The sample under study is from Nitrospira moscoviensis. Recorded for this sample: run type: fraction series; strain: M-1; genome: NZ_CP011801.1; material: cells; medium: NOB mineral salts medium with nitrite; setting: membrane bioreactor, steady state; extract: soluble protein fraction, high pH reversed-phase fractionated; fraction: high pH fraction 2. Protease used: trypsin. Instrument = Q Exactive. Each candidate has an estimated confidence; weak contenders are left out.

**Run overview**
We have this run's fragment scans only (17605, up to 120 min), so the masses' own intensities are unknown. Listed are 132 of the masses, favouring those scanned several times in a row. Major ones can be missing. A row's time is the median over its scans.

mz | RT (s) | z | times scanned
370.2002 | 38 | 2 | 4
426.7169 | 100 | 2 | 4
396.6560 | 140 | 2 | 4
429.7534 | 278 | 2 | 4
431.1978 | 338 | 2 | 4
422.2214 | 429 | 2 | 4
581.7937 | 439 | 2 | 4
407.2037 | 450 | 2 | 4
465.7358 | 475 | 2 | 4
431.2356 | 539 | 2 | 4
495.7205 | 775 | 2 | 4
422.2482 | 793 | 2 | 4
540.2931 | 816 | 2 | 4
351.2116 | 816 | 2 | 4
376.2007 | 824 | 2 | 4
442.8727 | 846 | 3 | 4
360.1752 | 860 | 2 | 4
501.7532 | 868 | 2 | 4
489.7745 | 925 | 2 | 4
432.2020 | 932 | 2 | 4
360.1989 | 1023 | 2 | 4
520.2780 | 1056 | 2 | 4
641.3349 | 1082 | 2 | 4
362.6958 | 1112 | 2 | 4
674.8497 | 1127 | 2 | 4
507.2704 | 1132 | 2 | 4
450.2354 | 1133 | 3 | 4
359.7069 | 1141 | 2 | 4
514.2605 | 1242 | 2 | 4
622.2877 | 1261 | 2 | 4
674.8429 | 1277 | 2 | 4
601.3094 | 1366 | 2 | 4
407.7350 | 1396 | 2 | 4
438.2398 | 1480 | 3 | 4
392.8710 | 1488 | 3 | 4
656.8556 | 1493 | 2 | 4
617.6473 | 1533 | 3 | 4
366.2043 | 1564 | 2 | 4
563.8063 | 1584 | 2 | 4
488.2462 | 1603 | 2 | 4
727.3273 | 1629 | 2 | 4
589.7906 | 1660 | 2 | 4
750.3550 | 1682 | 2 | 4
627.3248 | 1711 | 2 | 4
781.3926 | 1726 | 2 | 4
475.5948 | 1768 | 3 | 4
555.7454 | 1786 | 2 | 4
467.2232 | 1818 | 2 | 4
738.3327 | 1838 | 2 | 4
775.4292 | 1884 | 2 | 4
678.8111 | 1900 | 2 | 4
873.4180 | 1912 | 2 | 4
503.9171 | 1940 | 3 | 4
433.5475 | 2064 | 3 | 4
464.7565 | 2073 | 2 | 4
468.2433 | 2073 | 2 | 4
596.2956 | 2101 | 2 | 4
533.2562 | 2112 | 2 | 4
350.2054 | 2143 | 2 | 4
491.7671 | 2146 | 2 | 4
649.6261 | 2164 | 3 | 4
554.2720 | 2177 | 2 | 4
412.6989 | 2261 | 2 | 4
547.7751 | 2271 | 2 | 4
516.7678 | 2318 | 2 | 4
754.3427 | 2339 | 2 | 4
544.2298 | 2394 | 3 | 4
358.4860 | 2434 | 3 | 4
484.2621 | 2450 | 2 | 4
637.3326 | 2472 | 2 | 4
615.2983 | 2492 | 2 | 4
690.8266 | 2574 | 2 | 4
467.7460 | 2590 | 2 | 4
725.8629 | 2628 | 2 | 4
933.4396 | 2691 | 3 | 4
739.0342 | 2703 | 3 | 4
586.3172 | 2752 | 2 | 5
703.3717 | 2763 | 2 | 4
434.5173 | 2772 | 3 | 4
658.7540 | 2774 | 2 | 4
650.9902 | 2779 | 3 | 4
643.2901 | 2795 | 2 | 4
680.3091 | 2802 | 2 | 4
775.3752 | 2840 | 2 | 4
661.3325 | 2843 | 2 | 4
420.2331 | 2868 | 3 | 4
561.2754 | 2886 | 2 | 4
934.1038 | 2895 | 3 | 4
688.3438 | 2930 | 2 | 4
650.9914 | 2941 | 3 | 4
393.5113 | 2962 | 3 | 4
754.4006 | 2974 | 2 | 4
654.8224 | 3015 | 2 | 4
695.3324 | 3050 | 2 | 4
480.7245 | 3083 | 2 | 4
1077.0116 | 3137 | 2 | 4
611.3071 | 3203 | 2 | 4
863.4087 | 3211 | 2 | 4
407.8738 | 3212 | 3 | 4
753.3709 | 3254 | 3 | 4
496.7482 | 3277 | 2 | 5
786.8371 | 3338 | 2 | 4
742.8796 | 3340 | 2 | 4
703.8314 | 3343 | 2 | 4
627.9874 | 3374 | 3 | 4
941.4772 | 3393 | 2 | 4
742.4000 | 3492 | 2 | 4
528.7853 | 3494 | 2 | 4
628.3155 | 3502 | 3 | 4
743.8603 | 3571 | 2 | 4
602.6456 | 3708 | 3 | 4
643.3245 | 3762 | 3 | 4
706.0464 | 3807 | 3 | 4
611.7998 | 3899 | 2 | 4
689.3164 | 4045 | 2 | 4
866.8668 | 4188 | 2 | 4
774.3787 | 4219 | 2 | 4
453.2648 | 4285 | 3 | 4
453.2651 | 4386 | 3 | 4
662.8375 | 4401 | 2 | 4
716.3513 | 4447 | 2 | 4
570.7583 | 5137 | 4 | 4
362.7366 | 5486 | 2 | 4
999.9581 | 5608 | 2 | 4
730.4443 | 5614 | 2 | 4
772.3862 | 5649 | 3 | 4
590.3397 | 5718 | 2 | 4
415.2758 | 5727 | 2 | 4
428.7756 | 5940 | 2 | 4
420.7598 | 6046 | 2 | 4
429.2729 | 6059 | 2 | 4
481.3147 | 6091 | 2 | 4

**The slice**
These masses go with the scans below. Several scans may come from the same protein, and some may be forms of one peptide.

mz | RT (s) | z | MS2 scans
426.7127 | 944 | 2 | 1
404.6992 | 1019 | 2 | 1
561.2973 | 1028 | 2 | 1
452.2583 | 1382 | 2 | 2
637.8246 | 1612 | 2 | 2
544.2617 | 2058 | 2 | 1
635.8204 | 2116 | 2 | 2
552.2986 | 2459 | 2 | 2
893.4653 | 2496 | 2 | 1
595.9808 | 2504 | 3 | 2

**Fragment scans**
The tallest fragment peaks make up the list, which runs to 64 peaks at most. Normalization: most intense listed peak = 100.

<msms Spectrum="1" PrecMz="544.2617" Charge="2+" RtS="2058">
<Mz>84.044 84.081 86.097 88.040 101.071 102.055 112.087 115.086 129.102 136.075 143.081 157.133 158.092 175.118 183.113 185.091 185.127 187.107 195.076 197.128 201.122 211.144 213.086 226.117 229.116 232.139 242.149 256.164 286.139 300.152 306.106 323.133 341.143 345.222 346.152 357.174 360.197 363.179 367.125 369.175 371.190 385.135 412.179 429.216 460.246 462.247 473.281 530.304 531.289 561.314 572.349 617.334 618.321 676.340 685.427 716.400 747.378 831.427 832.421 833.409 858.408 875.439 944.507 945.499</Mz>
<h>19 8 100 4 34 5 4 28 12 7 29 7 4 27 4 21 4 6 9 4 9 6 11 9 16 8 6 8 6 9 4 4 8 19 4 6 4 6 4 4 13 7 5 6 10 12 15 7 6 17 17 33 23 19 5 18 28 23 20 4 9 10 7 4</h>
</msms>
Annotation: 175.12 = y1; 232.14 = y2; 363.18 = y3; 462.25 = y4; 561.31 = y5; 676.34 = y6; 747.38 = y7; 875.44 = y8; 213.09 = b2; 341.14 = b3; 412.18 = b4; 158.09 = y1-17; 346.15 = y3-17; 858.41 = y8-17; 429.22 = y8-18^2; 195.08 = b2-18; 323.13 = b3-18; 88.04 = a1; 185.09 = a2; 286.14 = ADV internal; 84.04 = Q-17 immonium; 101.07 = Q immonium; 112.09 = R-17 immonium
Likeliest peptide: DPQADVVMGR, firm, 99%
Protein: Probable molybdenum cofactor guanylyltransferase (mobA, A0A0K2GGG3)

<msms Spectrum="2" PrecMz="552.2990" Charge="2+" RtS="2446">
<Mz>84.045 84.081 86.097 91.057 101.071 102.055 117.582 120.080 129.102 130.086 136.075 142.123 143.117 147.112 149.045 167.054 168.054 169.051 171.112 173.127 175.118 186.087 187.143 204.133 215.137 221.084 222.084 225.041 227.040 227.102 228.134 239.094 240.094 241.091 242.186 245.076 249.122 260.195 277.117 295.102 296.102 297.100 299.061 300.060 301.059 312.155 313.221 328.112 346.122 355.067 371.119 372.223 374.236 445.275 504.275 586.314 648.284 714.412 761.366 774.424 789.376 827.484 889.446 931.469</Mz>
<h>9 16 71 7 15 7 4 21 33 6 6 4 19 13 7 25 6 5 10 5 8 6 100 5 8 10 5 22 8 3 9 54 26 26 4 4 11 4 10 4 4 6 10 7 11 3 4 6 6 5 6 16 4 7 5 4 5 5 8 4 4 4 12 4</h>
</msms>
Annotation: 147.11 = y1; 260.20 = y2; 374.24 = y3; 445.28 = y4; 774.42 = y7; 889.45 = y8; 215.14 = b2; 129.10 = y1-18; 130.09 = y1-17; 242.19 = y2-18; 312.16 = b3-18; 187.14 = a2; 328.11 = DET-18 internal; 346.12 = DET internal; 84.05 = E-18 immonium; 84.08 = K-17 immonium; 86.10 = L/I immonium; 102.06 = E immonium
Likeliest peptide: TIDETVANLK, firm, 99%
Protein: HicB-like antitoxin of toxin-antitoxin system domain-containing protein (NITMOv2_4787, A0A0K2GJM5)

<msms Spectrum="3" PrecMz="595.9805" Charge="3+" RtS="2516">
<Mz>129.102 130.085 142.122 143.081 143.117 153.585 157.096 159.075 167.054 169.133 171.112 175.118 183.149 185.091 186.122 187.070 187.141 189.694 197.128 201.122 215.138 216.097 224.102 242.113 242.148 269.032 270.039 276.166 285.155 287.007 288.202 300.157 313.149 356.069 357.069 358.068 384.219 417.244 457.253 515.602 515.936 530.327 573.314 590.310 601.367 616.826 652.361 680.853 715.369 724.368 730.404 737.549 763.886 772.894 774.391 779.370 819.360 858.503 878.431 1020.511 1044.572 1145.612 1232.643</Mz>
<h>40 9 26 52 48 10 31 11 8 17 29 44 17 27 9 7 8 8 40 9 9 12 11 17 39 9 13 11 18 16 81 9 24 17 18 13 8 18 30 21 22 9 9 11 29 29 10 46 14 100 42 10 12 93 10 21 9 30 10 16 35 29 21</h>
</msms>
Annotation: 175.12 = y1; 288.20 = y2; 417.24 = y3; 530.33 = y4; 601.37 = y5; 730.40 = y6; 858.50 = y7; 1044.57 = y9; 1145.61 = y10; 573.31 = y10^2; 1232.64 = y11; 616.83 = y11^2; 680.85 = y13^2; 724.37 = y14^2; 772.89 = y15^2; 515.60 = y15^3; 143.08 = b2; 242.15 = b3; 715.37 = y14-18^2; 763.89 = y15-18^2; 590.31 = precursor-17^3; 143.12 = AV-28 internal; 157.10 = PS-28 internal; 159.08 = AS internal; 169.13 = VP-28 internal; 171.11 = AV internal; 185.09 = PS internal; 187.07 = GE internal; 197.13 = VP internal; 216.10 = SGA internal; 224.10 = PSG-18 internal; 242.11 = PSG internal; 313.15 = PSGA internal; 515.94 = y15^3 iso1
Likeliest peptide: AAVPSGASTGEKEAIELR, firm, 99%
Protein: Enolase (eno, A0A0K2GFS9)

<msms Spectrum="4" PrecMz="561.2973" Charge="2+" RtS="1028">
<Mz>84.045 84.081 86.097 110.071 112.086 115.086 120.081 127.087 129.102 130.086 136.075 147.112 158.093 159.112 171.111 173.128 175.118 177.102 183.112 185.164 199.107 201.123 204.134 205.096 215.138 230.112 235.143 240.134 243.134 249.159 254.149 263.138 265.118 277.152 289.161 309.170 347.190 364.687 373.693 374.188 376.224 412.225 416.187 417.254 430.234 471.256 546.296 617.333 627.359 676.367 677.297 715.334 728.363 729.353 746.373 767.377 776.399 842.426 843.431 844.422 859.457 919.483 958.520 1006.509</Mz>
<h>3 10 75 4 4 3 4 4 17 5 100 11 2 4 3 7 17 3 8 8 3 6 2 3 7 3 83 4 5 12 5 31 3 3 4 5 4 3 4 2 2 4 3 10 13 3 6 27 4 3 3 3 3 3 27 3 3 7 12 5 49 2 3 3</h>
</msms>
Annotation: 175.12 = y1; 289.16 = y2; 417.25 = y3; 546.30 = y4; 617.33 = y5; 309.17 = y5^2; 746.37 = y6; 373.69 = y6^2; 859.46 = y7; 430.23 = y7^2; 958.52 = y8; 263.14 = b2; 376.22 = b3; 158.09 = y1-17; 728.36 = y6-18; 729.35 = y6-17; 364.69 = y6-18^2; 842.43 = y7-17; 471.26 = y8-17^2; 235.14 = a2; 215.14 = LE-28 internal; 243.13 = LE internal; 84.05 = E-18 immonium; 84.08 = K-17 immonium; 86.10 = L/I immonium; 112.09 = R-17 immonium; 136.08 = Y immonium
Likeliest peptide: YVLEAEKNR, firm, 99%
Protein: Enolase (eno, A0A0K2GFS9)

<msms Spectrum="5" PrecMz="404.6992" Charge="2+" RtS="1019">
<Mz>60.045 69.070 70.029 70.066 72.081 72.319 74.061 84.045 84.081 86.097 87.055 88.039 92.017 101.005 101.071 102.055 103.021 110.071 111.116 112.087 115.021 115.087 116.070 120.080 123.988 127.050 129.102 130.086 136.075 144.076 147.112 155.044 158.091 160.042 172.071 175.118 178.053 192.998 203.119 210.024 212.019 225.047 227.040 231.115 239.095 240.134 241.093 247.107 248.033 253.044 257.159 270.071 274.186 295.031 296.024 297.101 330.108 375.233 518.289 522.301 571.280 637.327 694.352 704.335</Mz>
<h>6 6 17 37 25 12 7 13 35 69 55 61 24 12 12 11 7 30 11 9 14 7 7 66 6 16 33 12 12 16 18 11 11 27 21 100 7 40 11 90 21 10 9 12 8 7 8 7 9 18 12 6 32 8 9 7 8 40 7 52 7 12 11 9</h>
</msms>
Annotation: 175.12 = y1; 274.19 = y2; 375.23 = y3; 522.30 = y4; 637.33 = y5; 694.35 = y6; 172.07 = b2; 158.09 = y1-17; 257.16 = y2-17; 155.04 = b2-17; 270.07 = b3-17; 87.06 = a1; 144.08 = a2; 72.08 = V immonium; 74.06 = T immonium; 88.04 = D immonium; 112.09 = R-17 immonium; 120.08 = F immonium
Likeliest peptide: NGDFTVR, firm, 99%
Protein: histidine kinase (NITMOv2_2703, A0A0K2GE31)

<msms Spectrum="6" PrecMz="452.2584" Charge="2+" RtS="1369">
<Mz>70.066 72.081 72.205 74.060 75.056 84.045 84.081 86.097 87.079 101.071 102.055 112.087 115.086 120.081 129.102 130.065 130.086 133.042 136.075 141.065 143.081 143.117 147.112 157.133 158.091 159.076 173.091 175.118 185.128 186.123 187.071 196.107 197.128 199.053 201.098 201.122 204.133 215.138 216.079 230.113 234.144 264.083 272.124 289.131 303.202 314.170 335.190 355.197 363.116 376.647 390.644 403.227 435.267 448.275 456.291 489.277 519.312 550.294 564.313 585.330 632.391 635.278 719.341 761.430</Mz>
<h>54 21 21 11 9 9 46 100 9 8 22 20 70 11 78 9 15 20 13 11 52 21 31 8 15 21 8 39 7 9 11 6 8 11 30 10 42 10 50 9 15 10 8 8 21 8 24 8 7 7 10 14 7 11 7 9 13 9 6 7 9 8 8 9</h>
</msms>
Annotation: 147.11 = y1; 234.14 = y2; 335.19 = y3; 448.28 = y4; 519.31 = y5; 632.39 = y6; 761.43 = y7; 143.08 = b2; 272.12 = b3; 129.10 = y1-18; 130.09 = y1-17; 115.09 = a2; 314.17 = AEL internal; 74.06 = T immonium; 84.05 = E-18 immonium; 84.08 = K-17 immonium; 86.10 = L/I immonium; 102.06 = E immonium
Likeliest peptide: AAELALTSK, firm, 99%
Protein: histidine kinase (NITMOv2_2703, A0A0K2GE31)

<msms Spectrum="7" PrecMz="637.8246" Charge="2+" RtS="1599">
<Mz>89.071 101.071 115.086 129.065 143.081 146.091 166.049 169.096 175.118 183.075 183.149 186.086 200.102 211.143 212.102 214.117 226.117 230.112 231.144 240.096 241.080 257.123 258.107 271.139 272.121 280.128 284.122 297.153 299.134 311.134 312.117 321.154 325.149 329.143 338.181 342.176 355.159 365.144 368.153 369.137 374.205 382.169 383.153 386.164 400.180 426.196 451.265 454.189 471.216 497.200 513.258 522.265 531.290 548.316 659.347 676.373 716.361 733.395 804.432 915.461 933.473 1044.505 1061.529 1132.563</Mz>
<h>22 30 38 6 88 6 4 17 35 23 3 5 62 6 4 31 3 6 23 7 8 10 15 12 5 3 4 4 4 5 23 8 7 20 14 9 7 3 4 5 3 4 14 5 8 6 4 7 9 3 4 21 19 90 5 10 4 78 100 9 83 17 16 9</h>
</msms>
Annotation: 175.12 = y1; 338.18 = y2; 451.27 = y3; 548.32 = y4; 676.37 = y5; 733.40 = y6; 804.43 = y7; 933.47 = y8; 1061.53 = y9; 1132.56 = y10; 143.08 = b2; 214.12 = b3; 342.18 = b4; 471.22 = b5; 321.15 = y2-17; 531.29 = y4-17; 659.35 = y5-17; 716.36 = y6-17; 915.46 = y8-18; 1044.51 = y9-17; 522.27 = y9-18^2; 325.15 = b4-17; 454.19 = b5-17; 115.09 = a2; 129.07 = AG internal; 183.15 = PL-28 internal; 186.09 = GQ internal; 200.10 = AQ internal; 211.14 = PL internal; 226.12 = QP internal; 230.11 = QE-28 internal; 240.10 = QE-18 internal; 257.12 = AGQ internal; 258.11 = QE internal; 271.14 = AAQ internal; 311.13 = AQE-18 internal; 329.14 = AQE internal; 374.21 = PLY internal; 386.16 = QEAG internal; 400.18 = AAQE internal; 101.07 = Q immonium
Likeliest peptide: AAAQEAGQPLYR, firm, 99%
Protein: Enolase (eno, A0A0K2GFS9)

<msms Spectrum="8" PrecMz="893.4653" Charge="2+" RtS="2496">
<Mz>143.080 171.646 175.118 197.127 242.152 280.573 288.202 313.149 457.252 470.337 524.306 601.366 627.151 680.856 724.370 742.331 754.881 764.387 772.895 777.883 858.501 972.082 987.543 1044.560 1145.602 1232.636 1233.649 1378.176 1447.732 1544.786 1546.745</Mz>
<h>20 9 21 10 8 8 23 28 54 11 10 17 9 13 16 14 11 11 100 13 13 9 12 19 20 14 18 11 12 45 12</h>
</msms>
Same neutral mass as scan 3, at another charge and at about the same time. Recurring here: scan 3's y5, y7, y9, y10, y11, y13^2, y14^2 and y15^2.
Annotation: 175.12 = y1; 288.20 = y2; 601.37 = y5; 858.50 = y7; 987.54 = y8; 1044.56 = y9; 1145.60 = y10; 1232.64 = y11; 680.86 = y13^2; 1447.73 = y14; 724.37 = y14^2; 1544.79 = y15; 772.90 = y15^2; 143.08 = b2; 242.15 = b3; 764.39 = y15-17^2; 197.13 = VP internal; 313.15 = PSGA internal; 1233.65 = y11 iso1
Likeliest peptide: AAVPSGASTGEKEAIELR, firm, 99%
Protein: Enolase (eno, A0A0K2GFS9)

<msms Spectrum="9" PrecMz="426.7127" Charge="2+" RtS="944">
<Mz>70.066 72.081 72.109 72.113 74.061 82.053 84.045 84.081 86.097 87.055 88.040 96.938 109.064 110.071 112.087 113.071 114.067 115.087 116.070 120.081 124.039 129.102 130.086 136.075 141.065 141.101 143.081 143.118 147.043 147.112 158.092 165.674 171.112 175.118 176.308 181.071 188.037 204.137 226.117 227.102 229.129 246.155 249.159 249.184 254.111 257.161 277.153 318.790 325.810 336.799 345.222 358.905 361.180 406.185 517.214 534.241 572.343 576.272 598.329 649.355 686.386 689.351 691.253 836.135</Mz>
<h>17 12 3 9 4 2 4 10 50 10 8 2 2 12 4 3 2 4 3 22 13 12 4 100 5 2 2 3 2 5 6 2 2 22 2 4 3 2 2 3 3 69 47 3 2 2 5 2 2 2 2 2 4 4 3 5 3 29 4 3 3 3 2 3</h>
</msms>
Annotation: 175.12 = y1; 246.16 = y2; 361.18 = y3; 576.27 = y6; 689.35 = y7; 277.15 = b2; 158.09 = y1-17; 229.13 = y2-17; 249.16 = a2; 143.12 = LG-28 internal; 171.11 = LG internal; 74.06 = T immonium; 86.10 = L/I immonium; 112.09 = R-17 immonium; 136.08 = Y immonium
Likeliest peptide: YLGGTN(deam)AR, firm, 98%
Protein: Enolase (eno, A0A0K2GFS9)

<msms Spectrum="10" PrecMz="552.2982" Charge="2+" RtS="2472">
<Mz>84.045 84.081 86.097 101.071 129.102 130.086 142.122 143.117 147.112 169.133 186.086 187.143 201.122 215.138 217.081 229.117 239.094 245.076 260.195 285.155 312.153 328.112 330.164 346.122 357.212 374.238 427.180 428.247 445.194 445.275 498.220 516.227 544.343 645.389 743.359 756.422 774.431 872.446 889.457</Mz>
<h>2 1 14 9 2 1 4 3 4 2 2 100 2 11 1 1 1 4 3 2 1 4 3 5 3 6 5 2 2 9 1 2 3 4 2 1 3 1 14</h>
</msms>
The same precursor as scan 2 and at about the same time. The peaks in common include that scan's b2, y1, y2, y3, y4, y7 and y8.
Annotation: 147.11 = y1; 260.20 = y2; 374.24 = y3; 445.28 = y4; 544.34 = y5; 645.39 = y6; 774.43 = y7; 889.46 = y8; 215.14 = b2; 330.16 = b3; 129.10 = y1-18; 130.09 = y1-17; 357.21 = y3-17; 428.25 = y4-17; 756.42 = y7-18; 312.15 = b3-18; 187.14 = a2; 186.09 = AN internal; 201.12 = TV internal; 217.08 = DE-28 internal; 229.12 = ID internal; 245.08 = DE internal; 285.16 = VAN internal; 328.11 = DET-18 internal; 346.12 = DET internal; 445.19 = DETV internal; 84.05 = E-18 immonium; 84.08 = K-17 immonium; 86.10 = L/I immonium
Likeliest peptide: TIDETVANLK, firm, 99%
Protein: HicB-like antitoxin of toxin-antitoxin system domain-containing protein (NITMOv2_4787, A0A0K2GJM5)

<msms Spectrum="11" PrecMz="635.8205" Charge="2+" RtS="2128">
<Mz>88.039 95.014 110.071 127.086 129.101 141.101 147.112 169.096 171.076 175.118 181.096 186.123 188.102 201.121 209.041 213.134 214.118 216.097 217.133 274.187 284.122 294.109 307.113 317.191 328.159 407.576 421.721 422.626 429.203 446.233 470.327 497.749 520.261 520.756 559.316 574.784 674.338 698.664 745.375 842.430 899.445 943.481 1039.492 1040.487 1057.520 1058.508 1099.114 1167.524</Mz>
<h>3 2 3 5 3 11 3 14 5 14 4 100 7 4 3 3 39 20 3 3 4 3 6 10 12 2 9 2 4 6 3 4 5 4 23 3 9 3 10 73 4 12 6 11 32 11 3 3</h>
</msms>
Annotation: 175.12 = y1; 317.19 = y3; 446.23 = y4; 559.32 = y5; 674.34 = y6; 745.38 = y7; 842.43 = y8; 421.72 = y8^2; 943.48 = y9; 1057.52 = y10; 214.12 = b2; 328.16 = b3; 429.20 = b4; 1040.49 = y10-17; 520.26 = y10-18^2; 520.76 = y10-17^2; 186.12 = a2; 141.10 = PA-28 internal; 169.10 = PA internal; 188.10 = NT-28 internal; 216.10 = NT internal; 284.12 = PAD internal; 88.04 = D immonium
Likeliest peptide: NVNTPADLEAAR, firm, 99%
Protein: Probable molybdenum cofactor guanylyltransferase (mobA, A0A0K2GGG3)

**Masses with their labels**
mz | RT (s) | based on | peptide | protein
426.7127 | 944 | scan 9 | YLGGTN(deam)AR | eno
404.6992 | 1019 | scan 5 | NGDFTVR | histidine kinase (A0A0K2GE31)
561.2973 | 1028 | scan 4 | YVLEAEKNR | eno
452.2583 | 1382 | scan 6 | AAELALTSK | histidine kinase (A0A0K2GE31)
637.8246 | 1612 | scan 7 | AAAQEAGQPLYR | eno
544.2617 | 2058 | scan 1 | DPQADVVMGR | mobA
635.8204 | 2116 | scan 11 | NVNTPADLEAAR | mobA
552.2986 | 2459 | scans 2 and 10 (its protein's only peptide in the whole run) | TIDETVANLK | HicB-like antitoxin of toxin-antitoxin system domain-containing protein (A0A0K2GJM5) (rests on one peptide)
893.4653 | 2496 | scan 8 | AAVPSGASTGEKEAIELR | eno
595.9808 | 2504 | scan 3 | AAVPSGASTGEKEAIELR | eno

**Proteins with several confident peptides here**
- Scans 1 and 11: 2 peptides of Probable molybdenum cofactor guanylyltransferase (mobA, A0A0K2GGG3). These scans cover residues 121-130 and 192-203 of its 213 residues.
- Scans 3, 4, 7, 8 and 9: 4 peptides of Enolase (eno, A0A0K2GFS9). These scans cover residues 35-52, 121-140 and 254-262 of its 428 residues.
- Scans 5 and 6: 2 peptides of histidine kinase (NITMOv2_2703, A0A0K2GE31). These scans cover residues 45-51 and 1416-1424 of its 2099 residues.